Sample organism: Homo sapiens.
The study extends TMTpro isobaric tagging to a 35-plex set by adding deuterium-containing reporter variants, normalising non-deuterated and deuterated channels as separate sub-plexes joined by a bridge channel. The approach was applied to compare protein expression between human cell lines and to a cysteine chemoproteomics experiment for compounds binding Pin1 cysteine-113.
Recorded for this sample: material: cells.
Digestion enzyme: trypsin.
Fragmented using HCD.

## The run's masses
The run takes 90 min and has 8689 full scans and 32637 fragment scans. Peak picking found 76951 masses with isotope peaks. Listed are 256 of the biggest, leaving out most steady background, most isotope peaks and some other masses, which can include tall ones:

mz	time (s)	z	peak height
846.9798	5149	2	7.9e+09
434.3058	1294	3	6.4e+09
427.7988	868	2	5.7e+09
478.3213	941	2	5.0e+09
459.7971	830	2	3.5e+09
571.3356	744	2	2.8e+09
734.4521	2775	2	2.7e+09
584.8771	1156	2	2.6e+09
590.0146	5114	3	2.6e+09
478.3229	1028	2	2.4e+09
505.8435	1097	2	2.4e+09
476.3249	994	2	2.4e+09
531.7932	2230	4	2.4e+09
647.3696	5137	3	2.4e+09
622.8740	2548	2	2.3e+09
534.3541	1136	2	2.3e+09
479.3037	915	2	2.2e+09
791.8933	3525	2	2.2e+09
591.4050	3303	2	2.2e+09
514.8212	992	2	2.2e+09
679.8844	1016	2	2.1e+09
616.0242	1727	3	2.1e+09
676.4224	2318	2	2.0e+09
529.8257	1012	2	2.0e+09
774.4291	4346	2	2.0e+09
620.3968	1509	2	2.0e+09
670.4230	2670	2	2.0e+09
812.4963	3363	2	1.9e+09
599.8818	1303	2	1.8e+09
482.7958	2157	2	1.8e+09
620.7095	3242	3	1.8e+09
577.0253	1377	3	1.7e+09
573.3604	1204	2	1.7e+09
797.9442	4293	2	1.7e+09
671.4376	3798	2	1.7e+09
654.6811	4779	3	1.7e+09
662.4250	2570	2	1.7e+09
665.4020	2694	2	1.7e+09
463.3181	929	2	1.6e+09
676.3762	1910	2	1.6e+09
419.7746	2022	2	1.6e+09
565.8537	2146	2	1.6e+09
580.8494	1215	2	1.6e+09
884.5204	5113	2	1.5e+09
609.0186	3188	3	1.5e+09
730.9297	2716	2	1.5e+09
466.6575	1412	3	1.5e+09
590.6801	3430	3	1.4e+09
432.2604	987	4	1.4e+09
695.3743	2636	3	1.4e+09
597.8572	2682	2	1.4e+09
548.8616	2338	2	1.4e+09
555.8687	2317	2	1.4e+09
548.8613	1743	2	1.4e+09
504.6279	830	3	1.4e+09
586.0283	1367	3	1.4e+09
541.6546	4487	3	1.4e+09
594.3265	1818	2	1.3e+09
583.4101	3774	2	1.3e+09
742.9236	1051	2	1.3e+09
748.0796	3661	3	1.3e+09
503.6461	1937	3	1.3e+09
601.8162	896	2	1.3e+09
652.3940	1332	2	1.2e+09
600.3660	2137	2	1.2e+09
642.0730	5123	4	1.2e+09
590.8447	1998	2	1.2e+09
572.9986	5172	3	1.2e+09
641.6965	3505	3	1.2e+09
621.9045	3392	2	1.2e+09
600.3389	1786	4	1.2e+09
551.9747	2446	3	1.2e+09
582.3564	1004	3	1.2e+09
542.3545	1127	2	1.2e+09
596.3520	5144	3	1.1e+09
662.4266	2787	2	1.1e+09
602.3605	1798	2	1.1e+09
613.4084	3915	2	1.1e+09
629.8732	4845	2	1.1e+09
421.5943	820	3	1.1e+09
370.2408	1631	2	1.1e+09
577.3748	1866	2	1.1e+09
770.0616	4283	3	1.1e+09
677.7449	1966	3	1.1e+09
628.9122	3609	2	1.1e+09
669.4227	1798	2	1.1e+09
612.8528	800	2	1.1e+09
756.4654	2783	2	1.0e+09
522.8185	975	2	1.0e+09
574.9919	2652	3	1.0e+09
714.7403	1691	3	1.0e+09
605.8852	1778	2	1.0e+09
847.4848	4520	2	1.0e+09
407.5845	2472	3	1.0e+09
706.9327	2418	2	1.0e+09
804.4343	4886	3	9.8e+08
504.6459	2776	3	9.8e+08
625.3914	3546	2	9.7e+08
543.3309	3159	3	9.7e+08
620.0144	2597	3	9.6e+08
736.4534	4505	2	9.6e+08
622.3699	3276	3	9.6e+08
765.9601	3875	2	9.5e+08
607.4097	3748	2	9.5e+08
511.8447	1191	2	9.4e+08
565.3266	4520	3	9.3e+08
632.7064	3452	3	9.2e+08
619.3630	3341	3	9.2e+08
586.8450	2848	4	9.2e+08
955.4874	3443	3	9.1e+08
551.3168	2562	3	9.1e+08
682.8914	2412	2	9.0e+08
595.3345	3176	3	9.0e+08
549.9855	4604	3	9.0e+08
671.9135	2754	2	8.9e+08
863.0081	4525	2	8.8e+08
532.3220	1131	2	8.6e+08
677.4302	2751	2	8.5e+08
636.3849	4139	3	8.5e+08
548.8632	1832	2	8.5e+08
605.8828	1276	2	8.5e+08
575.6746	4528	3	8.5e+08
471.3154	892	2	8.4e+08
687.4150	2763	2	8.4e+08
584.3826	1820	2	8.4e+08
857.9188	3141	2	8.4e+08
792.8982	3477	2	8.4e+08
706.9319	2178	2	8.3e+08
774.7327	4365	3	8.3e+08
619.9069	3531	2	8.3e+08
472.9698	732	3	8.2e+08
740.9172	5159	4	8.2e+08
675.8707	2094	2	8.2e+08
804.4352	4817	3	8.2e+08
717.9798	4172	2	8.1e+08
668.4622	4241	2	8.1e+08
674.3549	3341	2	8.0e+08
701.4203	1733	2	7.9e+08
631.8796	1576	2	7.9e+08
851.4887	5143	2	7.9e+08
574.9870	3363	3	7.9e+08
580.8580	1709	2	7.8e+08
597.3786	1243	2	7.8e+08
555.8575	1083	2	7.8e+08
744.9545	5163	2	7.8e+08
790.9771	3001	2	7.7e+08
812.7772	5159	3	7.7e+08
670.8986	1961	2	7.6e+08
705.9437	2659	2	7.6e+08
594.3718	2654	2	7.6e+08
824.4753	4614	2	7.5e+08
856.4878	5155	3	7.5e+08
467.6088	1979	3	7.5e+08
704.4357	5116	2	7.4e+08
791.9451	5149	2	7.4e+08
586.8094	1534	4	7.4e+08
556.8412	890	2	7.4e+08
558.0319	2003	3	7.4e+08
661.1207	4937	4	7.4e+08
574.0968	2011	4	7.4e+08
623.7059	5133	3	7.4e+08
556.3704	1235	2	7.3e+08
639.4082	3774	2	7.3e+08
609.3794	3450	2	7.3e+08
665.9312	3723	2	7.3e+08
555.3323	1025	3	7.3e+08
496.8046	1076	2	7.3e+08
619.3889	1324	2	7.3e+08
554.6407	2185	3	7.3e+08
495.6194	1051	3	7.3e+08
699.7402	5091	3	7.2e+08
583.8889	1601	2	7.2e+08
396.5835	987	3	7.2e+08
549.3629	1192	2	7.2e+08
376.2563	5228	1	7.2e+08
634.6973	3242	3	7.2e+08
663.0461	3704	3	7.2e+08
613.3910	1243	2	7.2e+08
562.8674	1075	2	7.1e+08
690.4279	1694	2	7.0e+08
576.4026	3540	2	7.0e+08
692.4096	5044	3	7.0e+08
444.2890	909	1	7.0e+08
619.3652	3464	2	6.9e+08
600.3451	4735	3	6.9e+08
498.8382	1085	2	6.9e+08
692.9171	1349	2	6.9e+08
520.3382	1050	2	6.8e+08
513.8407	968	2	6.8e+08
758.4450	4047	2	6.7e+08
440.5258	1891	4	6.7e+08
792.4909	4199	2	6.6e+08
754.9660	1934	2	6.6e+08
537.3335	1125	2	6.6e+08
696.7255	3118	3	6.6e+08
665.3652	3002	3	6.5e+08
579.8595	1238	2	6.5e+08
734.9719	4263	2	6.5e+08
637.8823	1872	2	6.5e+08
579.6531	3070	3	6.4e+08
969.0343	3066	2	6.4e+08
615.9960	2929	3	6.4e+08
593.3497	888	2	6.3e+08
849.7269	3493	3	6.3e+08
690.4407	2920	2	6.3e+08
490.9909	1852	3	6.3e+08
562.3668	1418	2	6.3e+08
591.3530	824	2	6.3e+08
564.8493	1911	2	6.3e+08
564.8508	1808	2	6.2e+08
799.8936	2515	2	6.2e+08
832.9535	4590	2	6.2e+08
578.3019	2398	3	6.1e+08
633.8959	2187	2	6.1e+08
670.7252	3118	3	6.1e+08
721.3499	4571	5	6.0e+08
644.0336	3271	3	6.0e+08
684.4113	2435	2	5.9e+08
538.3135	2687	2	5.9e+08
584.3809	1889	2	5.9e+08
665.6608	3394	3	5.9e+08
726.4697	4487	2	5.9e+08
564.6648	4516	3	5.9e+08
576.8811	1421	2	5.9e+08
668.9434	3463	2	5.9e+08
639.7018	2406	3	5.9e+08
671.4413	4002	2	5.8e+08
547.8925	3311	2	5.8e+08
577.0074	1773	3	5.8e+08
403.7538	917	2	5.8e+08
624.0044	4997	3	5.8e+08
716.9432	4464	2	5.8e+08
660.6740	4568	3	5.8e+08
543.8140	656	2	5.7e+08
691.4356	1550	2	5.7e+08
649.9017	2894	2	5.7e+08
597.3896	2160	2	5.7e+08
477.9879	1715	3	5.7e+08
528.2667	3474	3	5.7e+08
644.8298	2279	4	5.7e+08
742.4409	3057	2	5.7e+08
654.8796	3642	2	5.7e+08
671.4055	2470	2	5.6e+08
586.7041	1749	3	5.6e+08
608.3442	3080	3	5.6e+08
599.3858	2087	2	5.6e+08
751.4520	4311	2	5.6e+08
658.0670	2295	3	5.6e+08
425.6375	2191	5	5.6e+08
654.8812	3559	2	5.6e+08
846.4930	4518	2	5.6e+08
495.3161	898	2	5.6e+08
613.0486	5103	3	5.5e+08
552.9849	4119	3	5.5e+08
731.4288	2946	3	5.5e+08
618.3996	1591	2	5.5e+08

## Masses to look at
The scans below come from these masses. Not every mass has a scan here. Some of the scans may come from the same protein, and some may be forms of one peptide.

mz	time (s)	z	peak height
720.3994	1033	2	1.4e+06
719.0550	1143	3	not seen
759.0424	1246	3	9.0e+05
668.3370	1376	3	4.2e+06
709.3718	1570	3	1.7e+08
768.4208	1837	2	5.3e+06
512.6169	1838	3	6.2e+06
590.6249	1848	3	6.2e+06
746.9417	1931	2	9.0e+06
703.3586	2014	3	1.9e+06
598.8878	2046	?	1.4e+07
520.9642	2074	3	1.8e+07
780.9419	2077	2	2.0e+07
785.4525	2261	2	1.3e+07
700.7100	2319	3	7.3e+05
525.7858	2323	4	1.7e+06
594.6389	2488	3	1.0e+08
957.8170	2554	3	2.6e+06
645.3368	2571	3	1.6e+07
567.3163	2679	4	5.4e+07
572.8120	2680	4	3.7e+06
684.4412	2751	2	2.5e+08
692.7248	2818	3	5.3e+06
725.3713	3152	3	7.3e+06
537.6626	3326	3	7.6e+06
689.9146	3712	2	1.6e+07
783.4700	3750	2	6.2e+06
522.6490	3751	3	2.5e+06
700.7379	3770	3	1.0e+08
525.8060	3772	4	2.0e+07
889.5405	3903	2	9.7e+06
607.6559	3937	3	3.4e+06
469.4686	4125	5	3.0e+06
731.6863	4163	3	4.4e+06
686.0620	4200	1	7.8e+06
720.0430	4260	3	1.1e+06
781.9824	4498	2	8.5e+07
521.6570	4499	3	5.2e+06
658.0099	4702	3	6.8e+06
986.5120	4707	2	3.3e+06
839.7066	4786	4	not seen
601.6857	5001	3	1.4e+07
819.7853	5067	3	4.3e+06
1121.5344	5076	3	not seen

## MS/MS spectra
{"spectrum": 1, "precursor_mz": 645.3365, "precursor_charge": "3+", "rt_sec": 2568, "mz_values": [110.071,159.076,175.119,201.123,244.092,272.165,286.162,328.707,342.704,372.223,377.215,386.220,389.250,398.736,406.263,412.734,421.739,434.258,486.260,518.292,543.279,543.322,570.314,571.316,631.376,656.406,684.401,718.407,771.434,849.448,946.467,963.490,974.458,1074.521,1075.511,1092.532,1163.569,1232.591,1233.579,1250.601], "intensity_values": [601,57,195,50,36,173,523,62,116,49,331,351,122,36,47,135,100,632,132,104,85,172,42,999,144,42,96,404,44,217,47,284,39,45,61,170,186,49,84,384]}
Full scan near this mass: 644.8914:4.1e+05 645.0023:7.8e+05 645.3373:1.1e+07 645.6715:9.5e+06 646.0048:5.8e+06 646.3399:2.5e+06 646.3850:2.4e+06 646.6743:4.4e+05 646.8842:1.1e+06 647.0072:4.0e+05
Matches:
* (tmtpro)-EHISAENMSLETLR (confident)
Fragment annotation: 571.316: b2 | 434.258: b1 | 110.071: Imm-H | 286.162: b2++ | 718.407: y6 | 1250.601: y11 | 386.220: b4++ | 377.215: b4-H2O++ | 963.490: y8 | 849.448: y7 | 175.119: y1 | 1163.569: y10 | 543.322: a2 | 1092.532: y9 | 631.376: y5 | 412.734: b5-H2O++ | 486.260: b6++ | 389.250: y3 | 342.704: b3++ | 518.292: y4 | 421.739: b5++ | 684.401: b3 | 543.279: b7++ | 1233.579: y11-NH3 | 1075.511: y9-NH3 | 159.076: int(SA) | 201.123: int(IS) | 372.223: y3-NH3 | 1232.591: y11-H2O | 946.467: y8-NH3 | 406.263: a1 | 1074.521: y9-H2O | 771.434: b4 | 656.406: a3 | 244.092: int(EN)

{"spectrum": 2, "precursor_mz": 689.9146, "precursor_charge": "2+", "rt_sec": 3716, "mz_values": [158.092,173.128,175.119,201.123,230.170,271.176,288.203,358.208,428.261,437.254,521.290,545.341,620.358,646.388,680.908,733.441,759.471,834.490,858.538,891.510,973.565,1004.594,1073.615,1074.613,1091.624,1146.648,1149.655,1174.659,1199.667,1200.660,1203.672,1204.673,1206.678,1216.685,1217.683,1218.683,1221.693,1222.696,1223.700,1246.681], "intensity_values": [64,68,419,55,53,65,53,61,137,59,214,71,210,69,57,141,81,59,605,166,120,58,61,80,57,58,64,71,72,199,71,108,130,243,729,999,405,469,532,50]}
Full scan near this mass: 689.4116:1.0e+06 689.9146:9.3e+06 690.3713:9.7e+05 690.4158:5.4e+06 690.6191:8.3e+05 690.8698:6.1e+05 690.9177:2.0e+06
Matches:
* (tmtpro)-TDVLTGLSIR (confident)
Fragment annotation: 858.538: y8 | 175.119: y1 | 521.290: b2 | 620.358: b3 | 891.510: b6 | 733.441: b4 | 973.565: y9 | 759.471: y7 | 1074.613: b8-H2O isotope | 545.341: y5 | 646.388: y6 | 271.176: y2-NH3 | 158.092: y1-NH3 | 1073.615: b8-H2O | 358.208: y3-NH3 | 834.490: b5 | 1004.594: b7 | 680.908: precursor-H2O++ | 1091.624: b8 | 288.203: y2

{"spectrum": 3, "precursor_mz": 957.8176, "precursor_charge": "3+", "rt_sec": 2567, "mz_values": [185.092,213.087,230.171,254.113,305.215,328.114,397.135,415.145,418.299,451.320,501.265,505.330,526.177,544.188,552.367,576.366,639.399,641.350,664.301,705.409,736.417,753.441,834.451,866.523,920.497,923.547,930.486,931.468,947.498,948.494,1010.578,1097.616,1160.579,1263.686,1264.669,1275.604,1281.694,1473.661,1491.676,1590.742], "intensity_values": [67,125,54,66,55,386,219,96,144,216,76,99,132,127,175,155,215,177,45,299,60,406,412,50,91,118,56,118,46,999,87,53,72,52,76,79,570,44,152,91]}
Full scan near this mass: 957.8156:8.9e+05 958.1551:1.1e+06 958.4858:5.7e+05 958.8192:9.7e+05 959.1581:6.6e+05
Matches:
* (tmtpro)-LSAEENPDDSEVPSSSGINSTK(tmtpro) (confident)
Fragment annotation: 948.494: b6 | 1281.694: y10 | 834.451: b5 | 753.441: y4 | 328.114: int(PDD) | 705.409: b4 | 451.320: y1 | 639.399: y3 | 641.350: y10++ | 552.367: y2 | 576.366: b3 | 1491.676: b11 | 418.299: b1 | 544.188: int(PDDSE) | 213.087: int(PD) | 931.468: b6-NH3 | 923.547: y6 | 505.330: b2 | 415.145: int(PDDS) | 1590.742: b12 | 920.497: a6 | 1010.578: y7 | 1275.604: b9 | 1264.669: y10-NH3 | 1160.579: b8 | 185.092: int(PS) | 736.417: y4-NH3 | 930.486: b6-H2O | 305.215: cleaved tag | 1097.616: y8 | 1263.686: y10-H2O | 866.523: y5 | 1473.661: b11-H2O

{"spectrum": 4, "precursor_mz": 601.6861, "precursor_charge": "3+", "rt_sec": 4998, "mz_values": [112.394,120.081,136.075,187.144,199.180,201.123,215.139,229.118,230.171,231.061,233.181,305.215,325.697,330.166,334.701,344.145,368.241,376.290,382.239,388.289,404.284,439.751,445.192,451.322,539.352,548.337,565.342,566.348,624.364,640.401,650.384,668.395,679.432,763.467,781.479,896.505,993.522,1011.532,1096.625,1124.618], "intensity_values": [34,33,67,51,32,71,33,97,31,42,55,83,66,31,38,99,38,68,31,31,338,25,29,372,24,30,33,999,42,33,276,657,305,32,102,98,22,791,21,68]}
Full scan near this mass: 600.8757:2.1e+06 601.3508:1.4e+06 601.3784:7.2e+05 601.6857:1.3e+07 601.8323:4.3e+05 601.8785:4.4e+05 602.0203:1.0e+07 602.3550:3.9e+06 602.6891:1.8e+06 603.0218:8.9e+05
Matches:
* (tmtpro)-VYTIDDLIDK(tmtpro) (confident)
Fragment annotation: 566.348: y2 | 1011.532: b6 | 668.395: b3 | 451.322: y1 | 404.284: b1 | 679.432: y3 | 650.384: b3-H2O | 781.479: b4 | 344.145: int(IDD) | 896.505: b5 | 229.118: int(ID) | 305.215: cleaved tag | 201.123: int(ID-CO) | 376.290: a1 | 1124.618: b7 | 136.075: Imm-Y | 187.144: int(TI-CO) | 231.061: int(DD) | 215.139: int(TI) | 640.401: a3 | 763.467: b4-H2O | 330.166: int(TID) | 548.337: y2-H2O | 445.192: int(TIDD) | 539.352: a2 | 993.522: b6-H2O | 1096.625: a7

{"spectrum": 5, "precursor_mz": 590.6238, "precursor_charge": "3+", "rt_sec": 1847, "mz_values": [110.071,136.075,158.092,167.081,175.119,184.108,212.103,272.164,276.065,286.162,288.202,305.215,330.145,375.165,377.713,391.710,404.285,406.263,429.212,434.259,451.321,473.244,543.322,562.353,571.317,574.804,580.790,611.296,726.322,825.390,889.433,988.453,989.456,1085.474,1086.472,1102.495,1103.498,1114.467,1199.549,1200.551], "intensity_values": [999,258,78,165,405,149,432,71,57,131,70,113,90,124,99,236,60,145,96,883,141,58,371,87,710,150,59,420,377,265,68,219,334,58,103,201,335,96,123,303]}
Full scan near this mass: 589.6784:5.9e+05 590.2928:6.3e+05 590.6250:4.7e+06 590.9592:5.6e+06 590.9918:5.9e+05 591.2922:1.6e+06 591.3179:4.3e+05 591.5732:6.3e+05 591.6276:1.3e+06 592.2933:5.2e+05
Matches:
* (tmtpro)-EHPNYVDC(cam)YLR (confident)
Fragment annotation: 110.071: Imm-H | 434.259: b1 | 571.317: b2 | 212.103: int(PN) | 611.296: y4 | 175.119: y1 | 726.322: y5 | 543.322: a2 | 825.390: y6 | 136.075: Imm-Y | 391.710: b4++ | 988.453: y7 | 1102.495: y8 | 184.108: int(PN-CO) | 406.263: a1 | 286.162: b2++ | 375.165: int(PNY) | 1199.549: y9 | 305.215: cleaved tag | 158.092: y1-NH3 | 288.202: y2 | 473.244: b5++ | 1085.474: y8-NH3 | 276.065: int(DC(cam))

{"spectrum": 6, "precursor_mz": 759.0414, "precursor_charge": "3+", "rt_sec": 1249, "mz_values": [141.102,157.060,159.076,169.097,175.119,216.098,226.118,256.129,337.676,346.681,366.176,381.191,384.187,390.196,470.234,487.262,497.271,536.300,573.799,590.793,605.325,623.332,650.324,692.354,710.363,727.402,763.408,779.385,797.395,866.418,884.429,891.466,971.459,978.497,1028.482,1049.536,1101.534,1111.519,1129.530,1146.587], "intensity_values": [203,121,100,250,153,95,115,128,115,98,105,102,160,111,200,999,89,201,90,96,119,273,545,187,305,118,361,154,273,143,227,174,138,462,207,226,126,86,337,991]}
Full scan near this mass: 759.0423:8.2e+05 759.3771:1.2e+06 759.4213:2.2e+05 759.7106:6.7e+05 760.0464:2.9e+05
Matches:
* (tmtpro)-SGSSSSSSGTPASQLYPQSR (confident)
Fragment annotation: 487.262: y4 | 1146.587: y10 | 650.324: y5 | 978.497: y8 | 763.408: y6 | 1129.530: b10 | 710.363: b5 | 797.395: b6 | 623.332: b4 | 169.097: int(PA) | 884.429: b7 | 1049.536: y9 | 1028.482: b9 | 141.102: int(PA-CO) | 536.300: b3 | 470.234: y4-NH3 | 692.354: b5-H2O | 891.466: y7 | 384.187: int(PASQ) | 779.385: b6-H2O | 175.119: y1 | 866.418: b7-H2O | 971.459: b8 | 256.129: int(GTP) | 1101.534: a10 | 605.325: b4-H2O | 226.118: int(PQ) | 159.076: int(GT) | 216.098: int(SQ) | 573.799: y10++ | 497.271: int(PASQL) | 1111.519: b10-H2O

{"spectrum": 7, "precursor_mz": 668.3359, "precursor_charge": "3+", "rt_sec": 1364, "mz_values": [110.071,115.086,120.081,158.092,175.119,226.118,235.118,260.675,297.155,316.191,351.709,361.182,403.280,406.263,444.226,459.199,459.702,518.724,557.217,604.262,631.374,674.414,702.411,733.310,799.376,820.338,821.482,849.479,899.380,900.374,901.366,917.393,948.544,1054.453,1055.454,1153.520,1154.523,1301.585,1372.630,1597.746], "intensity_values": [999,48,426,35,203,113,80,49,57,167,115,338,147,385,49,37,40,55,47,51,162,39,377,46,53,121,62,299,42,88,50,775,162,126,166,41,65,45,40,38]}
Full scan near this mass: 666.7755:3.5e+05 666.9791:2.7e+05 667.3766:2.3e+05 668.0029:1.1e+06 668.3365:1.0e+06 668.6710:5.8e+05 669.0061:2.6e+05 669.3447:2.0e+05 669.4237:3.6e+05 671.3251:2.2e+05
Matches:
* (tmtpro)-TPQAFVHPSEQDGER isolated at M+1 (confident)
Fragment annotation: 110.071: Imm-H | 917.393: y8 | 120.081: Imm-F | 406.263: b1 | 702.411: b4 | 361.182: y3 | 849.479: b5 | 175.119: y1 | 1055.454: y9 isotope | 948.544: b6 | 631.374: b3 | 1054.453: y9 | 820.338: y7 | 226.118: int(PQ) | 900.374: y8-NH3 | 235.118: int(HP) | 1154.523: y10 isotope | 821.482: a5 | 297.155: int(PQA) | 518.724: y9-H2O++ | 604.262: y5 | 444.226: int(PQAF) | 557.217: int(PSEQD) | 733.310: y6 | 899.380: y8-H2O | 1153.520: y10 | 459.702: y8++ isotope | 674.414: a4 | 459.199: y8++ | 158.092: y1-NH3

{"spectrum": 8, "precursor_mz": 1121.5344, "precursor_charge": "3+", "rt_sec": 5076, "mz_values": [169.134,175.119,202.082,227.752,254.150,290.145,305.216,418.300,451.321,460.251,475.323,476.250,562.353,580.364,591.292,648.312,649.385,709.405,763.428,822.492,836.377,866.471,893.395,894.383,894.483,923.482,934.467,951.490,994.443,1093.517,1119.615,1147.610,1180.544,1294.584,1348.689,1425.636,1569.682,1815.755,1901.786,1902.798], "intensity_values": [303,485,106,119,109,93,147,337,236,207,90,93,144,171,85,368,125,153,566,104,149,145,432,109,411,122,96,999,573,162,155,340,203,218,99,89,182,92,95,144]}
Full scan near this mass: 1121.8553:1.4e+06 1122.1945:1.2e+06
Matches:
* (tmtpro)-IGSSNMGPVGSGISGGMGSMNSVTGGMGMGLDR (fairly confident)
Fragment annotation: 951.490: b7 | 994.443: y10 | 763.428: b5 | 175.119: y1 | 893.395: y9 | 648.312: y6 | 1147.610: b9 | 418.300: b1 | 1294.584: y13 | 460.251: y4 | 1180.544: y12 | 1569.682: y16 | 1093.517: y11 | 1119.615: a9 | 836.377: y8 | 305.216: cleaved tag | 562.353: b3 | 1902.798: y20 isotope | 649.385: b4 | 254.150: int(GPV) | 202.082: int(SN) | 1348.689: b12 | 934.467: b7-NH3 | 1901.786: y20 | 290.145: y2 | 475.323: b2 | 1425.636: y14 | 591.292: y5

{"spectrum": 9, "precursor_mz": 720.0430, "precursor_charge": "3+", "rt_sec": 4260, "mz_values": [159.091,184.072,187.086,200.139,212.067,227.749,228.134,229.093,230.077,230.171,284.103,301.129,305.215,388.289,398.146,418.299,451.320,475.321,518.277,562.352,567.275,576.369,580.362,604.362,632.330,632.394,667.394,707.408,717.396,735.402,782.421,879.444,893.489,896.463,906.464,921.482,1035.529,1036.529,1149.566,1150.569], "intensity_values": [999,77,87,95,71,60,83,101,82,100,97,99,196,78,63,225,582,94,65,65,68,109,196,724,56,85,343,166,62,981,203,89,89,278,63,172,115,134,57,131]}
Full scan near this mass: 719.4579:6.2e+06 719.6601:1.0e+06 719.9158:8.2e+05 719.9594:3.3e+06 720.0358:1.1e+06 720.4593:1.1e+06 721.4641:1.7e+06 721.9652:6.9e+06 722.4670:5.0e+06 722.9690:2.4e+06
Matches:
* (tmtpro)-LGEMWNNLNDSEK(tmtpro) (confident)
Fragment annotation: 159.091: Imm-W | 735.402: b4 | 604.362: b3 | 451.320: y1 | 667.394: y3 | 896.463: y5 | 418.299: b1 | 782.421: y4 | 580.362: y2 | 305.215: cleaved tag | 921.482: b5 | 707.408: a4 | 1036.529: b6 isotope | 1035.529: b6 | 576.369: a3 | 229.093: int(NN) | 301.129: int(WN) | 200.139: int(NL-CO) | 475.321: b2 | 879.444: y5-NH3 | 893.489: a5 | 228.134: int(NL) | 230.077: int(ND) | 562.352: y2-H2O | 717.396: b4-H2O | 1149.566: b7

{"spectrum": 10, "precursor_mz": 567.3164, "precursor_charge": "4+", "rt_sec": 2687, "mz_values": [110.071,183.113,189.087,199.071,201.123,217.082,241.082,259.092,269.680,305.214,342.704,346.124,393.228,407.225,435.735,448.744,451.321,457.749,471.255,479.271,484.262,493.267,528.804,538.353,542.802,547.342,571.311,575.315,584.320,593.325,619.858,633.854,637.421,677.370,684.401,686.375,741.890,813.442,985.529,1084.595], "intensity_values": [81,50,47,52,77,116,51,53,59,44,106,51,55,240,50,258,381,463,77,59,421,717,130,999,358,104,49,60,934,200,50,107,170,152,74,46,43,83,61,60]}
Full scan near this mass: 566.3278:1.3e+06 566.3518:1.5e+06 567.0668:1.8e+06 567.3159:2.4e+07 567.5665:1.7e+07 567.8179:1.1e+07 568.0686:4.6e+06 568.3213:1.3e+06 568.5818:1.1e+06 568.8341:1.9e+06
Matches:
* (tmtpro)-LEHETAVTVSEEVSK(tmtpro) (confident)
Fragment annotation: 538.353: y2 | 584.320: b8-H2O++ | 493.267: b6++ | 457.749: b5++ | 484.262: b6-H2O++ | 451.321: y1 | 542.802: b7++ | 448.744: b5-H2O++ | 407.225: b4++ | 593.325: b8++ | 637.421: y3 | 677.370: b10-H2O++ | 217.082: int(SE) | 633.854: b9-H2O++ | 342.704: b3++ | 547.342: b2 | 813.442: b4 | 110.071: Imm-H | 201.123: int(VT) | 684.401: b3 | 985.529: b6 | 1084.595: b7 | 269.680: y2++ | 259.092: int(EE) | 199.071: int(SE-H2O) | 241.082: int(EE-H2O) | 346.124: int(SEE) | 183.113: int(VT-H2O) | 189.087: int(SE-CO) | 686.375: b10++ | 305.214: cleaved tag | 741.890: b11-H2O++

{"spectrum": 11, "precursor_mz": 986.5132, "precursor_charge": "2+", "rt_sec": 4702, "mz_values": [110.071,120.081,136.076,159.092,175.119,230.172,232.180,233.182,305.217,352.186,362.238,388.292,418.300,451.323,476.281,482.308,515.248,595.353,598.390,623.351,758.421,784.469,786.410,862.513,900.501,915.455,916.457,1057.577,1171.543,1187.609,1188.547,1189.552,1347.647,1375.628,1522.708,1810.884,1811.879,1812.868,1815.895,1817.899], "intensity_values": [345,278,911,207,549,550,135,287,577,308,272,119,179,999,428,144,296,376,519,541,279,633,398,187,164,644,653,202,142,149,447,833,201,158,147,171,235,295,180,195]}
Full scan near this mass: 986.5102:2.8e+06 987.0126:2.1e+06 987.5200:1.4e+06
Matches:
* (tmtpro)-GNFYEASDWFK(tmtpro) (confident)
Fragment annotation: 451.323: y1 | 136.076: Imm-Y | 916.457: b5 isotope | 915.455: b5 | 784.469: y3 | 305.217: cleaved tag | 623.351: b3 | 598.390: y2 | 1188.547: b8 | 476.281: b2 | 786.410: b4 | 595.353: a3 | 758.421: a4 | 120.081: Imm-F | 362.238: b1 | 159.092: Imm-W | 1057.577: y6

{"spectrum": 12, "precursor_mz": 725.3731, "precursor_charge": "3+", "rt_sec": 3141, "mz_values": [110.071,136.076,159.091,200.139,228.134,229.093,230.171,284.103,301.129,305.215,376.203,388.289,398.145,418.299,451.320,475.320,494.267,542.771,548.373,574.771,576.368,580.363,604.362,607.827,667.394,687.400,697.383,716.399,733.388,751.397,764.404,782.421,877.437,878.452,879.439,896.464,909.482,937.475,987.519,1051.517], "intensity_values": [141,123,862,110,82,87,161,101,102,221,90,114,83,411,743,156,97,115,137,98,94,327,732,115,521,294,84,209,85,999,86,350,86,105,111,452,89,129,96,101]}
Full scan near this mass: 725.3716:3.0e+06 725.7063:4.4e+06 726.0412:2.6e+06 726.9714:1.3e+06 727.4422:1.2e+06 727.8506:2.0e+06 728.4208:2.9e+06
Compared with scan 9, this peptide measures about 15.99 Da heavier. Recurring here: scan 9's b1, b2, b3, y1, y2, y3, y4 and y5. Shifted by that mass: that scan's b4 to 751.397, b5 to 937.475, b6 to 1051.517.
Matches:
* (tmtpro)-LGEM(ox)WNNLNDSEK(tmtpro) (confident)
Fragment annotation: 751.397: b4 | 159.091: Imm-W | 451.320: y1 | 604.362: b3 | 667.394: y3 | 896.464: y5 | 418.299: b1 | 782.421: y4 | 580.363: y2 | 687.400: b4-CH4SO | 305.215: cleaved tag | 475.320: b2 | 937.475: b5 | 879.439: y5-NH3 | 200.139: int(NL-CO) | 878.452: y5-H2O | 301.129: int(WN) | 1051.517: b6 | 987.519: b6-CH4SO | 576.368: a3 | 909.482: a5 | 229.093: int(NN) | 764.404: y4-H2O | 733.388: b4-H2O | 228.134: int(NL)

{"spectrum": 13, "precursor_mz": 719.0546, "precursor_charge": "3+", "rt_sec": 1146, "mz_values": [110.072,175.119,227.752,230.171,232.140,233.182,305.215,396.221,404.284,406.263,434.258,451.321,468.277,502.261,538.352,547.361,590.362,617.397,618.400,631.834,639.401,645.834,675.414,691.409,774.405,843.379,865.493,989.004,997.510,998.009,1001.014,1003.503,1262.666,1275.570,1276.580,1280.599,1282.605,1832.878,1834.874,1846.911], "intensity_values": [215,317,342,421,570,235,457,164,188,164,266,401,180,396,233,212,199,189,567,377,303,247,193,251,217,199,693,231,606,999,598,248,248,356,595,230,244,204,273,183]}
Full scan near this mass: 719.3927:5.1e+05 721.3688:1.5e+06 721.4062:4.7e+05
Matches:
* (tmtpro)-ENSRPDSSLPETSK(tmtpro) (confident)
Fragment annotation: 865.493: y5 | 305.215: cleaved tag | 451.321: y1 | 502.261: b6++ | 639.401: y3 | 434.258: b1 | 645.834: b9++ | 538.352: y2 | 774.405: b4-NH3 | 406.263: a1 | 396.221: b4++

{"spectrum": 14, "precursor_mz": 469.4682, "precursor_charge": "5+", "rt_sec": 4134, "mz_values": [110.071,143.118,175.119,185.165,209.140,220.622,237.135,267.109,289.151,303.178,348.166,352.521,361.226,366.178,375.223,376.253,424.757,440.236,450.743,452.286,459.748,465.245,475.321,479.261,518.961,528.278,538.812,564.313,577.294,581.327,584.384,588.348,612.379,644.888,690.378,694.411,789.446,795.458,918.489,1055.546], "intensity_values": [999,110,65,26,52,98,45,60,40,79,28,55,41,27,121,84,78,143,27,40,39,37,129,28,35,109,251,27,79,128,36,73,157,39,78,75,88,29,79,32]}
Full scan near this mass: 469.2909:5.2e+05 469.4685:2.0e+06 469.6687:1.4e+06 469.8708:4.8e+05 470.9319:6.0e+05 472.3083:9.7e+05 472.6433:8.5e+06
Matches:
* (tmtpro)-AVHHVLDVIHEVLHHQR (confident)
Fragment annotation: 110.071: Imm-H | 538.812: b7++ | 612.379: b3 | 440.236: y3 | 475.321: b2 | 375.223: b4++ | 528.278: y8++ | 220.622: y3++ | 789.446: y6 | 376.253: b1 | 577.294: y4 | 918.489: y7 | 303.178: y2 | 690.378: y5 | 424.757: b5++ | 588.348: b8++ | 175.119: y1 | 267.109: int(HE) | 352.521: y8+++ | 209.140: int(VH-CO) | 237.135: int(VH) | 289.151: y4++ | 459.748: y7++ | 644.888: b9++ | 465.245: int(HVLD) | 584.384: a3 | 518.961: b11+++ | 1055.546: y8 | 348.166: int(HEV-H2O) | 479.261: int(VIHE) | 366.178: int(HEV) | 450.743: y7-H2O++

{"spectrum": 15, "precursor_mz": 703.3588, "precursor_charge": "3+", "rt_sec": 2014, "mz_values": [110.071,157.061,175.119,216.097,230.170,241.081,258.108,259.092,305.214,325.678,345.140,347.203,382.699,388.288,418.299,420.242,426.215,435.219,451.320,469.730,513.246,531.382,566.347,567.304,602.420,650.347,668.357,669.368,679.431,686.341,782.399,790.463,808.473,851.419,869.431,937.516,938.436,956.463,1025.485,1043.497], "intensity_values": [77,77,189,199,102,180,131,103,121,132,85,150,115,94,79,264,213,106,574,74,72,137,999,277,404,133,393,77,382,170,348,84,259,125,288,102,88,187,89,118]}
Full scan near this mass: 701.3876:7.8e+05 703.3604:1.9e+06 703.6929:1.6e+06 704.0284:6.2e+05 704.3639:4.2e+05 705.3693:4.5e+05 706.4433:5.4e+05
Matches:
* (tmtpro)-DFTNSSSQEEIDK(tmtpro) (confident)
Fragment annotation: 566.347: y2 | 451.320: y1 | 668.357: b3 | 679.431: y3 | 782.399: b4 | 869.431: b5 | 567.304: b2 | 420.242: b1 | 808.473: y4 | 216.097: int(TN) | 956.463: b6 | 241.081: int(EE-H2O) | 650.347: b3-H2O | 258.108: int(QE) | 851.419: b5-H2O | 305.214: cleaved tag | 1043.497: b7 | 259.092: int(EE) | 937.516: y5 | 1025.485: b7-H2O | 345.140: int(SQE) | 790.463: y4-H2O

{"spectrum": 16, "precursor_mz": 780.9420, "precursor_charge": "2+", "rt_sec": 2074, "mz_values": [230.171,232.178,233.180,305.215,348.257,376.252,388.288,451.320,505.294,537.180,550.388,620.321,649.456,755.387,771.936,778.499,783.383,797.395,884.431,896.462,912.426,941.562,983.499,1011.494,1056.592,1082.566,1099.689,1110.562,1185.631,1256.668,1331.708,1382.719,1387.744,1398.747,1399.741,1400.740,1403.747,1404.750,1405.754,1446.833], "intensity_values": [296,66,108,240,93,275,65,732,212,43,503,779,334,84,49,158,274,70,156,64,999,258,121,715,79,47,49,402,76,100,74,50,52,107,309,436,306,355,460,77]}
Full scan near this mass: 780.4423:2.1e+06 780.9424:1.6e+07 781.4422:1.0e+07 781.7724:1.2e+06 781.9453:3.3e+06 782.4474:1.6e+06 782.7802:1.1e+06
Matches:
* (tmtpro)-AEDYEVVK(tmtpro) (confident)
Fragment annotation: 912.426: b5 | 620.321: b3 | 451.320: y1 | 1011.494: b6 | 550.388: y2 | 1110.562: b7 | 649.456: y3 | 376.252: b1 | 783.383: b4 | 941.562: y5 | 305.215: cleaved tag | 505.294: b2 | 778.499: y4 | 884.431: a5 | 983.499: a6 | 348.257: a1 | 755.387: a4 | 1056.592: y6 | 1185.631: y7 | 771.936: precursor-H2O++ | 1082.566: a7 | 537.180: int(EDYE)

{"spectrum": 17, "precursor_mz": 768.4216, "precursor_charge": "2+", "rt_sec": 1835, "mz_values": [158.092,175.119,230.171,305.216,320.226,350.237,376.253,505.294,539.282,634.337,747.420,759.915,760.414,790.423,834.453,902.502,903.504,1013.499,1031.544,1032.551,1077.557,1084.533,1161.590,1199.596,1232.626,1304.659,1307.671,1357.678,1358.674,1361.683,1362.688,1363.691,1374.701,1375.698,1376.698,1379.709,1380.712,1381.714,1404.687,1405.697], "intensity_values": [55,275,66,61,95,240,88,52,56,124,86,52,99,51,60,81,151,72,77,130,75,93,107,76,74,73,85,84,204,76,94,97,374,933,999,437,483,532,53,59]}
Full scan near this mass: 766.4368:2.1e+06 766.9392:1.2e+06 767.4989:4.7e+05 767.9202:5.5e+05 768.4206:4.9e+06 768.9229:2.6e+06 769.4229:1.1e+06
Matches:
* (tmtpro)-AEELSNQLATR (fairly confident)
Fragment annotation: 175.119: y1 | 634.337: b3 | 376.253: b1 | 747.420: b4 | 902.502: y8 | 1031.544: y9 | 305.216: cleaved tag | 834.453: b5 | 158.092: y1-NH3 | 505.294: b2 | 759.915: precursor-NH3++

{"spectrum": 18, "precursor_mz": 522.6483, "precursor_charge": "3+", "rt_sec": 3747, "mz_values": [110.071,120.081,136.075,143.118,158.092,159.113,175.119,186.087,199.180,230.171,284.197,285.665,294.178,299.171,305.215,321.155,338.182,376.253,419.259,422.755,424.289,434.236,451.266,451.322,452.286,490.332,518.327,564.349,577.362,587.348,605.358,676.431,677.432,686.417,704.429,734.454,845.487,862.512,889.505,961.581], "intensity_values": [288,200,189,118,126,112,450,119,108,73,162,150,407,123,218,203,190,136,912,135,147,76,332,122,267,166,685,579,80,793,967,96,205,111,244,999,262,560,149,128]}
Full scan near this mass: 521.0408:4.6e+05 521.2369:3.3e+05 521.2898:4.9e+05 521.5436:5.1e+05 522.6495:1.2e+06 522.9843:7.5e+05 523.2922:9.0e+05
Matches:
* (tmtpro)-NVSVQGIIIYR (confident)
Fragment annotation: 734.454: y6 | 605.358: b3 | 419.259: b1 | 587.348: b3-H2O | 518.327: b2 | 564.349: y4 | 862.512: y7 | 175.119: y1 | 451.266: y3 | 845.487: y7-NH3 | 704.429: b4 | 305.215: cleaved tag | 677.432: y5 | 321.155: y2-NH3 | 338.182: y2 | 136.075: Imm-Y | 490.332: a2 | 284.197: int(GII) | 889.505: b6 | 961.581: y8 | 158.092: y1-NH3 | 299.171: int(QGI) | 186.087: int(QG) | 686.417: b4-H2O | 676.431: a4 | 577.362: a3 | 434.236: y3-NH3

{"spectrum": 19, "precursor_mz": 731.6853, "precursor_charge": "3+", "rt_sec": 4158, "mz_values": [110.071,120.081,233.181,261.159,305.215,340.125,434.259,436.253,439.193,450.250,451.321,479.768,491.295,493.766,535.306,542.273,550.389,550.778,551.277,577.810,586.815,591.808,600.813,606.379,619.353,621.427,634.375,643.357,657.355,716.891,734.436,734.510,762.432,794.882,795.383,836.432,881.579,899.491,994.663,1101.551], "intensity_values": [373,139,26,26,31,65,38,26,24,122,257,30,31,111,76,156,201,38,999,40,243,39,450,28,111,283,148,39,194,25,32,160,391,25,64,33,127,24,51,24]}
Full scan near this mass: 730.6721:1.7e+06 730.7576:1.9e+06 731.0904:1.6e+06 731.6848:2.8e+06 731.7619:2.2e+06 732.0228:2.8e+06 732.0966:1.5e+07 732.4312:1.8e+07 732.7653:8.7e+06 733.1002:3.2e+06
Matches:
* (tmtpro)-VLQQGHFEDDDPDGFLG (tentative)
Fragment annotation: 110.071: Imm-H | 120.081: Imm-F | 305.215: cleaved tag | 794.882: b11++

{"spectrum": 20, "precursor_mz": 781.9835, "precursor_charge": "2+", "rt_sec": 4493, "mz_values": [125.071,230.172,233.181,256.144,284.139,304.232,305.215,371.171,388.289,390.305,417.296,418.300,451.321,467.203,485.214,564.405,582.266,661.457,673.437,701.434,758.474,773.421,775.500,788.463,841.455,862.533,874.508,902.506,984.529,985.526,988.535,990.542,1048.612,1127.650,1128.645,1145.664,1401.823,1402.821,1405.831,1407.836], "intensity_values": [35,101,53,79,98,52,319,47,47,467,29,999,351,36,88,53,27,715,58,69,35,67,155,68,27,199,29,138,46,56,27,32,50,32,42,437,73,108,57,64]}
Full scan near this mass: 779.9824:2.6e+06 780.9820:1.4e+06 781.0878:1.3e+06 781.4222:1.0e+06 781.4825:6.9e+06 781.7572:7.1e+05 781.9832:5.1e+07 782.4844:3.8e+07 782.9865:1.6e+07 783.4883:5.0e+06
Matches:
* (tmtpro)-LPWSNPLK(tmtpro) (confident)
Fragment annotation: 418.300: b1 | 661.457: y3 | 390.305: a1 | 1145.664: y7 | 451.321: y1 | 305.215: cleaved tag | 862.533: y5 | 775.500: y4 | 902.506: b5 | 284.139: int(PW) | 485.214: int(PWSN) | 256.144: int(PW-CO) | 701.434: b3 | 788.463: b4 | 673.437: a3 | 564.405: y2 | 1048.612: y6 | 371.171: int(PWS) | 1128.645: y7-NH3 | 758.474: y4-NH3 | 1127.650: y7-H2O | 874.508: a5 | 582.266: int(PWSNP)

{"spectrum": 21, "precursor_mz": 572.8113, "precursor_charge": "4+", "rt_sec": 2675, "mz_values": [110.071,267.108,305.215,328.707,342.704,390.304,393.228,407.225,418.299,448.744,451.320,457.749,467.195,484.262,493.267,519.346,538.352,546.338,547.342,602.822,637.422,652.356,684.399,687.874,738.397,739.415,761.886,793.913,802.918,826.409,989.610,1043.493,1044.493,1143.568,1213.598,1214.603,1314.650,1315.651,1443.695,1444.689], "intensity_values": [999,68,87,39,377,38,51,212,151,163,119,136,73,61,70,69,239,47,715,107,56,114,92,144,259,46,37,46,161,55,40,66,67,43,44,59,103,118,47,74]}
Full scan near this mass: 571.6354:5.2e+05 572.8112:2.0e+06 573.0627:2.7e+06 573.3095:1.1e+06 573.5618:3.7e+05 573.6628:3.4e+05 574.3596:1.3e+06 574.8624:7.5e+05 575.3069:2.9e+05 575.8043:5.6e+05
Against scan 10, this peptide measures about 21.98 Da heavier. The peaks in common include that scan's b3, b3++, b4++, b5++, b6++, y1, y2 and y3.
Matches:
* (tmtpro)-LEHETAVTVSEEVSK(tmtpro) + a sodium ion in place of a proton (+21.982 Da) (site open) (fairly confident)
Fragment annotation: 110.071: Imm-H | 547.342: b2 | 342.704: b3++ | 738.397: y11++ | 538.352: y2 | 407.225: b4++ | 448.744: b5-H2O++ | 802.918: y12++ | 418.299: b1 | 687.874: y10++ | 457.749: b5++ | 451.320: y1 | 652.356: y9++ | 602.822: y8++ | 684.399: b3 | 305.215: cleaved tag | 493.267: b6++ | 519.346: a2 | 267.108: int(EH) | 484.262: b6-H2O++ | 637.422: y3 | 826.409: b12++ | 793.913: y12-H2O++ | 390.304: a1 | 761.886: b11++

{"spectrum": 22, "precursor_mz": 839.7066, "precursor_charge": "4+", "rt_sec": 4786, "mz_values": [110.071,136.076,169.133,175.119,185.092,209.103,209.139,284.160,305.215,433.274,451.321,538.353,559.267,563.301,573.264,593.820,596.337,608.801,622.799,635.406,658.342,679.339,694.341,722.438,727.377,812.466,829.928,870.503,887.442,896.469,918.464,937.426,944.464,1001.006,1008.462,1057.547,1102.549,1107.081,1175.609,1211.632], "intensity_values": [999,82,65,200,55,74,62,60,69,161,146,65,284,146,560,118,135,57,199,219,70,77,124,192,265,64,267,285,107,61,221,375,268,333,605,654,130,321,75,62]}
Matches:
* (tmtpro)-QPSWDPSPVSSTVPAPSPLSAAAVSPSK(tmtpro) (fairly confident)
Fragment annotation: 918.464: b5 | 635.406: y3 | 722.438: y4 | 433.274: b1 | 451.321: y1 | 1102.549: b7 | 305.215: cleaved tag | 538.353: y2
Looks chimeric with: (tmtpro)-EEMQDAHVILNDITEEC(cam)RPPSSLITR (4+), giving 175.119: y1 | 563.301: b2 | 694.341: b3 | 870.503: y8 | 937.426: b5 | 1008.462: b6

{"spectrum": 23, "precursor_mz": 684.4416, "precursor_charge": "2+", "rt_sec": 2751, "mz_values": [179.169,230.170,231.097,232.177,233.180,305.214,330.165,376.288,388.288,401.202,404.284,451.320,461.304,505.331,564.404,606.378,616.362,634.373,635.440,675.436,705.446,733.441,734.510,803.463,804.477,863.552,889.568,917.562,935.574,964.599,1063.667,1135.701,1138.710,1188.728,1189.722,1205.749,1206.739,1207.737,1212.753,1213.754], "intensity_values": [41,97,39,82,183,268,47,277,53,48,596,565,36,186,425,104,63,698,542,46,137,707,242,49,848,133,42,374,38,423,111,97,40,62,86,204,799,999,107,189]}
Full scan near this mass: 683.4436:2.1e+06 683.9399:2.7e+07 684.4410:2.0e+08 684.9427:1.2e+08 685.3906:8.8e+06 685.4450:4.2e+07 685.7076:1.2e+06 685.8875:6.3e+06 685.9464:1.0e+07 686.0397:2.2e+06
Matches:
* (tmtpro)-VTEVALK(tmtpro) (confident)
Fragment annotation: 804.477: b5 | 733.441: b4 | 634.373: b3 | 404.284: b1 | 451.320: y1 | 635.440: y3 | 564.404: y2 | 964.599: y6 | 917.562: b6 | 376.288: a1 | 305.214: cleaved tag | 734.510: y4 | 505.331: b2 | 705.446: a4 | 863.552: y5 | 606.378: a3 | 616.362: b3-H2O | 401.202: int(TEVA) | 330.165: int(TEV) | 675.436: precursor-H2O++ | 889.568: a6 | 231.097: int(TE)

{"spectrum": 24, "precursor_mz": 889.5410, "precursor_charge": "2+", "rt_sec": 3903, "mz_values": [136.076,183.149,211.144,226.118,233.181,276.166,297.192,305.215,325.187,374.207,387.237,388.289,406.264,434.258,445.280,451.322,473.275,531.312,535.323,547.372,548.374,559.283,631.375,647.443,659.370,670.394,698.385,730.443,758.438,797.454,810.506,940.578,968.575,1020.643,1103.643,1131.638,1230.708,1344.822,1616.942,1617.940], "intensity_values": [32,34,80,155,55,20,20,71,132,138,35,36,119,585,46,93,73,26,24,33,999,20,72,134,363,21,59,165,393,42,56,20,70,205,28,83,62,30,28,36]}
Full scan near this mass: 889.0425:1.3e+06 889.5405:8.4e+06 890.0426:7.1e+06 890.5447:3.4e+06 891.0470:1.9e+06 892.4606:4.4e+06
Matches:
* (tmtpro)-EPQVPLYVPK(tmtpro) (confident)
Fragment annotation: 548.374: y2 | 434.258: b1 | 758.438: b4 | 659.370: b3 | 1020.643: y6 | 730.443: a4 | 226.118: int(PQ) | 374.207: int(PLY) | 647.443: y3 | 325.187: int(PQV) | 406.264: a1 | 451.322: y1 | 1131.638: b7 | 211.144: int(PL) | 473.275: int(VPLY) | 631.375: a3 | 305.215: cleaved tag | 968.575: b6 | 1230.708: b8 | 698.385: int(PQVPLY) | 810.506: y4 | 183.149: int(PL-CO) | 136.076: Imm-Y | 1344.822: y9 | 1103.643: a7 | 531.312: b2 | 535.323: int(PQVPL) | 940.578: a6

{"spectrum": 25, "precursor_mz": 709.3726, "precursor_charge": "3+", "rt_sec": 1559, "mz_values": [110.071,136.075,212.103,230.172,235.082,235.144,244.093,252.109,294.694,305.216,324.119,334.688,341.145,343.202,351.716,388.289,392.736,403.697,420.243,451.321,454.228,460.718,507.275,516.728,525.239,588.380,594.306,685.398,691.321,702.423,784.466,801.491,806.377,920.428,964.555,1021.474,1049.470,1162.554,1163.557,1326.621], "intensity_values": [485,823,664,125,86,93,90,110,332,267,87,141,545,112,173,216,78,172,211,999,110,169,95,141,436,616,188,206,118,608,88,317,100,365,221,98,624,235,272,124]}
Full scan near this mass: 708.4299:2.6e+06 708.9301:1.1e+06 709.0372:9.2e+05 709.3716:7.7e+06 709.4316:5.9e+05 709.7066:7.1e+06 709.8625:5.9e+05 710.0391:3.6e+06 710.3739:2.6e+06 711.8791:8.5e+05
Matches:
* (tmtpro)-DSSDPNELYVNHK(tmtpro) (confident)
Fragment annotation: 451.321: y1 | 136.075: Imm-Y | 212.103: int(PN) | 1049.470: b7 | 588.380: y2 | 702.423: y3 | 341.145: int(PNE) | 110.071: Imm-H | 920.428: b6 | 294.694: y2++ | 801.491: y4 | 1163.557: b8 isotope | 305.216: cleaved tag | 1162.554: b8 | 964.555: y5 | 420.243: b1 | 685.398: y3-NH3 | 594.306: b3 | 351.716: y3++ | 691.321: b4-H2O | 343.202: y3-NH3++ | 252.109: int(NH) | 454.228: int(PNEL) | 1021.474: a7 | 507.275: b2 | 244.093: int(NE) | 784.466: y4-NH3 | 392.736: y4-NH3++

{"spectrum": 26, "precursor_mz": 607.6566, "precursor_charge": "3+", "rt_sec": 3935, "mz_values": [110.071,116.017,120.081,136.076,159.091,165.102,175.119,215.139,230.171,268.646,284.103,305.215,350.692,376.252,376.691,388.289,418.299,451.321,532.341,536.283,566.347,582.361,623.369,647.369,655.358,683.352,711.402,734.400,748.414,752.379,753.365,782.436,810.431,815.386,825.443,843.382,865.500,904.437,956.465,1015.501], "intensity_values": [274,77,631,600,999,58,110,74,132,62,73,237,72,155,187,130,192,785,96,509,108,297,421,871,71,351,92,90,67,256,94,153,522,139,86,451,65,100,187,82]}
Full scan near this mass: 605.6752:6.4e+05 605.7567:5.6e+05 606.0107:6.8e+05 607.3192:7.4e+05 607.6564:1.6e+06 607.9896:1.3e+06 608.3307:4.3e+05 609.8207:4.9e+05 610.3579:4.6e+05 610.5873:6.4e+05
Matches:
* (tmtpro)-AC(cam)FC(cam)LLEGDK(tmtpro) (confident)
Fragment annotation: 451.321: y1 | 120.081: Imm-F | 536.283: b2 | 843.382: b4 | 623.369: y3 | 683.352: b3 | 305.215: cleaved tag | 956.465: b5 | 376.252: b1 | 815.386: a4 | 566.347: y2 | 734.400: y4-H2O | 655.358: a3 | 865.500: y5

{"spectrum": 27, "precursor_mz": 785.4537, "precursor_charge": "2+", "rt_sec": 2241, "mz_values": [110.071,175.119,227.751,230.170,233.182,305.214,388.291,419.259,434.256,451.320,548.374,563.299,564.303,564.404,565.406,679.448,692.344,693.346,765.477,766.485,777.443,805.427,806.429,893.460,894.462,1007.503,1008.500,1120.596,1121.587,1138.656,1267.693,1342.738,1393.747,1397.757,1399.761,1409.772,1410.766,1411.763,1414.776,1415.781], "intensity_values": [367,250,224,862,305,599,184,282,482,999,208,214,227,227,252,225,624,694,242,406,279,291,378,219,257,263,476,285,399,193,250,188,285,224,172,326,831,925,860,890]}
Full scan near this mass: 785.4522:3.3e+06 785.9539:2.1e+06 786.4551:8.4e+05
Matches:
* (tmtpro)-EEEISNLK(tmtpro) (leaning)
* (tmtpro)-EEELNSLK(tmtpro) (doubtful)
More than one peptide fits the precursor and some of the fragments.
Fragment annotation (best match): 451.320: y1 | 692.344: b3 | 305.214: cleaved tag | 434.256: b1 | 805.427: b4 | 765.477: y4 | 564.404: y2 | 563.299: b2

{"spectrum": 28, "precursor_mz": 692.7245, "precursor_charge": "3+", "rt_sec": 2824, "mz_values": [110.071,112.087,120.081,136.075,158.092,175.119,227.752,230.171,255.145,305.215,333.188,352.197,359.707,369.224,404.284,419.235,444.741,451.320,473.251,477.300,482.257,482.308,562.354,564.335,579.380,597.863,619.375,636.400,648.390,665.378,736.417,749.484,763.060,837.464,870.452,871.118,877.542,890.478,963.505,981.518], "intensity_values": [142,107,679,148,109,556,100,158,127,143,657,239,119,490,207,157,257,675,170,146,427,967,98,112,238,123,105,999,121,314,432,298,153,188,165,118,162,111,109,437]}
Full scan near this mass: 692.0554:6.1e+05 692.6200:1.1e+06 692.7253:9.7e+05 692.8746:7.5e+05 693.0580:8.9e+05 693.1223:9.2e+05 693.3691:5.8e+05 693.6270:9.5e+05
Matches:
* (tmtpro)-ATSTATSGFAGAIGQK(tmtpro) (confident)
Fragment annotation: 636.400: y3 | 120.081: Imm-F | 451.320: y1 | 981.518: b8 | 736.417: b5 | 665.378: b4 | 749.484: y4 | 579.380: y2 | 837.464: b6 | 877.542: y6 | 477.300: b2 | 305.215: cleaved tag | 564.335: b3 | 963.505: b8-H2O | 619.375: y3-NH3 | 562.354: y2-NH3

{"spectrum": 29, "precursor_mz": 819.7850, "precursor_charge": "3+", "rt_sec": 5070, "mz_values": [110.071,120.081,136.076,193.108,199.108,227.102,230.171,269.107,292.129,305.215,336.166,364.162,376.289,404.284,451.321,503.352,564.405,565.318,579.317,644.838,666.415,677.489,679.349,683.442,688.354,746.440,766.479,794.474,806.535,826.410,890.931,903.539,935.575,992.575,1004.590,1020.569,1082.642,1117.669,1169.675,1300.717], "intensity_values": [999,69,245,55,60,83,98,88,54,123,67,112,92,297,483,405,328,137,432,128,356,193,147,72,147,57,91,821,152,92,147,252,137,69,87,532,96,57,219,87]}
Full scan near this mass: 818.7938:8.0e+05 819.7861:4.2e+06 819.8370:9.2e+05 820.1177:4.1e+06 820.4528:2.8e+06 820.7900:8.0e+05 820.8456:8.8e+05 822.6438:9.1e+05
Matches:
* (tmtpro)-VVYQPEHMSFEELLK(tmtpro) (confident)
Fragment annotation: 110.071: Imm-H | 794.474: b4 | 1020.569: b6 | 451.321: y1 | 579.317: b7++ | 503.352: b2 | 666.415: b3 | 564.405: y2 | 404.284: b1 | 136.076: Imm-Y | 1169.675: y7 | 677.489: y3 | 806.535: y4 | 688.354: b9++ | 679.349: b9-H2O++ | 890.931: b12++ | 935.575: y5 | 644.838: b8++ | 305.215: cleaved tag | 364.162: int(PEH) | 1082.642: y6 | 826.410: b11++ | 376.289: a1 | 766.479: a4 | 269.107: int(HM) | 1300.717: y8 | 227.102: int(PE) | 992.575: a6 | 120.081: Imm-F | 199.108: int(PE-CO) | 292.129: int(YQ)

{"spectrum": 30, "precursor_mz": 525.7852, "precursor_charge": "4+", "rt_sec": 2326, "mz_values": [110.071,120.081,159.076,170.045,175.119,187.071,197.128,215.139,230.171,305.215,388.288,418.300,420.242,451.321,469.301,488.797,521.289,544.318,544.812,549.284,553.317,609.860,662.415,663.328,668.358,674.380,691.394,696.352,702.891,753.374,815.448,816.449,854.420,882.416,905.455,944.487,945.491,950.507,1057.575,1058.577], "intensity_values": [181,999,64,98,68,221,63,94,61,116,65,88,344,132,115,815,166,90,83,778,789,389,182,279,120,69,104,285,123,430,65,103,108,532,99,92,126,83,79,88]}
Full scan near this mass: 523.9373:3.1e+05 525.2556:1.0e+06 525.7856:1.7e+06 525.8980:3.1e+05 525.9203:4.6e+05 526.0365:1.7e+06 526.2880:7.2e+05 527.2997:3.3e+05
Matches:
* (tmtpro)-DEFGELEGTRPNK(tmtpro) (confident)
Fragment annotation: 120.081: Imm-F | 488.797: y6++ | 553.317: y7++ | 549.284: b2 | 882.416: b5 | 753.374: b4 | 609.860: y8++ | 420.242: b1 | 696.352: b3 | 187.071: int(GE) | 662.415: y3 | 451.321: y1 | 702.891: y10++ | 668.358: a3 | 305.215: cleaved tag | 854.420: a5 | 544.318: y7-H2O++ | 674.380: y9++ | 159.076: int(GT)

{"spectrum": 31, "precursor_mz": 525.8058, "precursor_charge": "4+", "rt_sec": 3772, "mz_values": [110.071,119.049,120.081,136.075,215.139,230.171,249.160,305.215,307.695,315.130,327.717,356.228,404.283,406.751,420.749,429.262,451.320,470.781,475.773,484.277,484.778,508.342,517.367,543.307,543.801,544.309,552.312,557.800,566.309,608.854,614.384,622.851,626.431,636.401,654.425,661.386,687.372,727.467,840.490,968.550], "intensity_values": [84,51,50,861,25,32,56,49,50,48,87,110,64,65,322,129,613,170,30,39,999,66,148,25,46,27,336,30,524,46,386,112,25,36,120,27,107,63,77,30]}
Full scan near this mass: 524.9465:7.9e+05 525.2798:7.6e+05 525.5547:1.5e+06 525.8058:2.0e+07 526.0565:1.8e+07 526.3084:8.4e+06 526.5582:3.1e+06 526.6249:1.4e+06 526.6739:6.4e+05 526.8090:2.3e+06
Matches:
* (tmtpro)-VLHGEQYLELYK(tmtpro) (confident)
Fragment annotation: 484.778: b6++ | 136.075: Imm-Y | 451.320: y1 | 566.309: b7++ | 614.384: y2 | 420.749: b5++ | 517.367: b2 | 654.425: b3 | 622.851: b8++ | 356.228: b4++ | 687.372: b9++ | 327.717: b3++ | 110.071: Imm-H | 840.490: b5 | 404.283: b1 | 727.467: y3 | 307.695: y2++ | 305.215: cleaved tag | 315.130: int(GEQ) | 475.773: b6-H2O++ | 968.550: b6 | 557.800: b7-NH3++ | 626.431: a3

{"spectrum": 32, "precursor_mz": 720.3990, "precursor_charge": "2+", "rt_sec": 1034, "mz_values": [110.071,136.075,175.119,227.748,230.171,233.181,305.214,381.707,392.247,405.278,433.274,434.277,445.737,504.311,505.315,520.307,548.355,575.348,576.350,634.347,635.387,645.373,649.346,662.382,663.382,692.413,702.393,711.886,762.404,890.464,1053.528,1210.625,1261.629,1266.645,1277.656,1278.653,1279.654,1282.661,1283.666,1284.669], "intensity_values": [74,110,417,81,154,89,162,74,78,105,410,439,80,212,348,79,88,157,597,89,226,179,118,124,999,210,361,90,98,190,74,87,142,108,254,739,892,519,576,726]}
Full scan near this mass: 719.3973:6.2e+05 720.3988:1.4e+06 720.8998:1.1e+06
Matches:
* (tmtpro)-SQNQQYLVR (fairly confident)
Fragment annotation: 175.119: y1 | 890.464: b5 | 305.214: cleaved tag | 136.075: Imm-Y | 762.404: b4 | 711.886: precursor-NH3++ | 634.347: b3 | 520.307: b2 | 392.247: b1 | 1053.528: b6

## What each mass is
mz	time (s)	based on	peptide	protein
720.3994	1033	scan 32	(tmtpro)-SQNQQYLVR	KIF3B (or a close relative)
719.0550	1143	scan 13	(tmtpro)-ENSRPDSSLPETSK(tmtpro)	XRCC4
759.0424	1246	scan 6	(tmtpro)-SGSSSSSSGTPASQLYPQSR	KIF3B
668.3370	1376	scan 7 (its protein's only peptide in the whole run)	(tmtpro)-TPQAFVHPSEQDGER isolated at M+1	THUMPD3 (rests on one peptide)
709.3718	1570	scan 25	(tmtpro)-DSSDPNELYVNHK(tmtpro)	POLR1C
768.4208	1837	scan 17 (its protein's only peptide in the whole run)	(tmtpro)-AEELSNQLATR	FAM204A (rests on one peptide)
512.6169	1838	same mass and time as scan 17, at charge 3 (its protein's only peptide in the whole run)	(tmtpro)-AEELSNQLATR	FAM204A (rests on one peptide)
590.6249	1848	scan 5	(tmtpro)-EHPNYVDC(cam)YLR	CTR9
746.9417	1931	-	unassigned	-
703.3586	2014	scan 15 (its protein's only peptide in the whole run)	(tmtpro)-DFTNSSSQEEIDK(tmtpro)	PPP2R3A (rests on one peptide)
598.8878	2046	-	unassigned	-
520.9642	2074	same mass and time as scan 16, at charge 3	(tmtpro)-AEDYEVVK(tmtpro)	ROCK1
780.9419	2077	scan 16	(tmtpro)-AEDYEVVK(tmtpro)	ROCK1
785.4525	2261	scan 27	(tmtpro)-EEEISNLK(tmtpro) (uncertain)	ROCK1, if the peptide is right
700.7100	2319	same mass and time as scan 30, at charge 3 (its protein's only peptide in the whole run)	(tmtpro)-DEFGELEGTRPNK(tmtpro)	ZBTB21 (rests on one peptide)
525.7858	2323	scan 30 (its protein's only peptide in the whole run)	(tmtpro)-DEFGELEGTRPNK(tmtpro)	ZBTB21 (rests on one peptide)
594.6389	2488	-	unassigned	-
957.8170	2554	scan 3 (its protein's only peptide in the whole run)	(tmtpro)-LSAEENPDDSEVPSSSGINSTK(tmtpro)	GTF3C3 (rests on one peptide)
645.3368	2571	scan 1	(tmtpro)-EHISAENMSLETLR	XRCC4
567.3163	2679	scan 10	(tmtpro)-LEHETAVTVSEEVSK(tmtpro)	AKAP12
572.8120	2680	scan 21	(tmtpro)-LEHETAVTVSEEVSK(tmtpro) with a sodium ion in place of a proton (+21.982 Da) (unlocalised)	AKAP12
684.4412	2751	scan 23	(tmtpro)-VTEVALK(tmtpro)	AKAP12
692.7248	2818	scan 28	(tmtpro)-ATSTATSGFAGAIGQK(tmtpro)	HSD17B4
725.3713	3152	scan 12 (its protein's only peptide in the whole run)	(tmtpro)-LGEM(ox)WNNLNDSEK(tmtpro)	HMGB3 (rests on one peptide)
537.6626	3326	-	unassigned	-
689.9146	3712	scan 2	(tmtpro)-TDVLTGLSIR	SAMD1
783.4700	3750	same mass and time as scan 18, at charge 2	(tmtpro)-NVSVQGIIIYR	SLC25A5 (or a close relative)
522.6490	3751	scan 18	(tmtpro)-NVSVQGIIIYR	SLC25A5 (or a close relative)
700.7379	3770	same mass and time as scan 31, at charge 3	(tmtpro)-VLHGEQYLELYK(tmtpro)	HSD17B4
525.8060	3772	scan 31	(tmtpro)-VLHGEQYLELYK(tmtpro)	HSD17B4
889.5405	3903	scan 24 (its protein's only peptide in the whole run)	(tmtpro)-EPQVPLYVPK(tmtpro)	EPS8L2 (rests on one peptide)
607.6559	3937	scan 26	(tmtpro)-AC(cam)FC(cam)LLEGDK(tmtpro)	CTR9
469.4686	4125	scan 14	(tmtpro)-AVHHVLDVIHEVLHHQR	TRIO
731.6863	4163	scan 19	(tmtpro)-VLQQGHFEDDDPDGFLG (uncertain)	SAMD1, if the peptide is right
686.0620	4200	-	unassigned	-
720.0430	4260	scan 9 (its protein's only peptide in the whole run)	(tmtpro)-LGEMWNNLNDSEK(tmtpro)	HMGB3 (rests on one peptide)
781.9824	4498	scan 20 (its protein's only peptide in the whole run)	(tmtpro)-LPWSNPLK(tmtpro)	THUMPD3 (rests on one peptide)
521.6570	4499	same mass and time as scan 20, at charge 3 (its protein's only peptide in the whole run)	(tmtpro)-LPWSNPLK(tmtpro)	THUMPD3 (rests on one peptide)
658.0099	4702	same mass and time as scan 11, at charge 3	(tmtpro)-GNFYEASDWFK(tmtpro)	CTR9
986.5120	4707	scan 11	(tmtpro)-GNFYEASDWFK(tmtpro)	CTR9
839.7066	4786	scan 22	(tmtpro)-QPSWDPSPVSSTVPAPSPLSAAAVSPSK(tmtpro)	RTN4
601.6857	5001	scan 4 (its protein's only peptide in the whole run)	(tmtpro)-VYTIDDLIDK(tmtpro)	ABHD10 (rests on one peptide)
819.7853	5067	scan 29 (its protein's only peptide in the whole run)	(tmtpro)-VVYQPEHMSFEELLK(tmtpro)	MSRA (rests on one peptide)
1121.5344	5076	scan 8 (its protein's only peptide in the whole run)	(tmtpro)-IGSSNMGPVGSGISGGMGSMNSVTGGMGMGLDR	MYEF2 (rests on one peptide)

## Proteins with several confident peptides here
- Scans 1 and 13: 2 peptides of DNA repair protein XRCC4 (XRCC4, Q13426). These scans cover residues 297-310 and 312-325 of its 336 residues.
- Scans 5, 11 and 26: 3 peptides of RNA polymerase-associated protein CTR9 homolog (CTR9, Q6PD62). These scans cover residues 135-144, 526-536 and 545-555 of its 1173 residues.
- Scans 6 and 32: 2 peptides of Kinesin-like protein KIF3B (KIF3B, O15066). These scans cover residues 133-141 and 723-742 of its 747 residues. 1 of the peptides could also come from a close relative.
- Scans 7 and 20: 2 peptides of tRNA (guanine(6)-N(2))-methyltransferase THUMP3 (THUMPD3, Q9BV44). These scans cover residues 124-131 and 485-499 of its 507 residues.
- Scans 10, 21 and 23: 2 peptides of A-kinase anchor protein 12 (AKAP12, Q02952). These scans cover residues 1299-1305 and 1358-1372 of its 1782 residues.
- Scans 28 and 31: 2 peptides of Peroxisomal multifunctional enzyme type 2 (HSD17B4, P51659). These scans cover residues 316-331 and 404-415 of its 736 residues.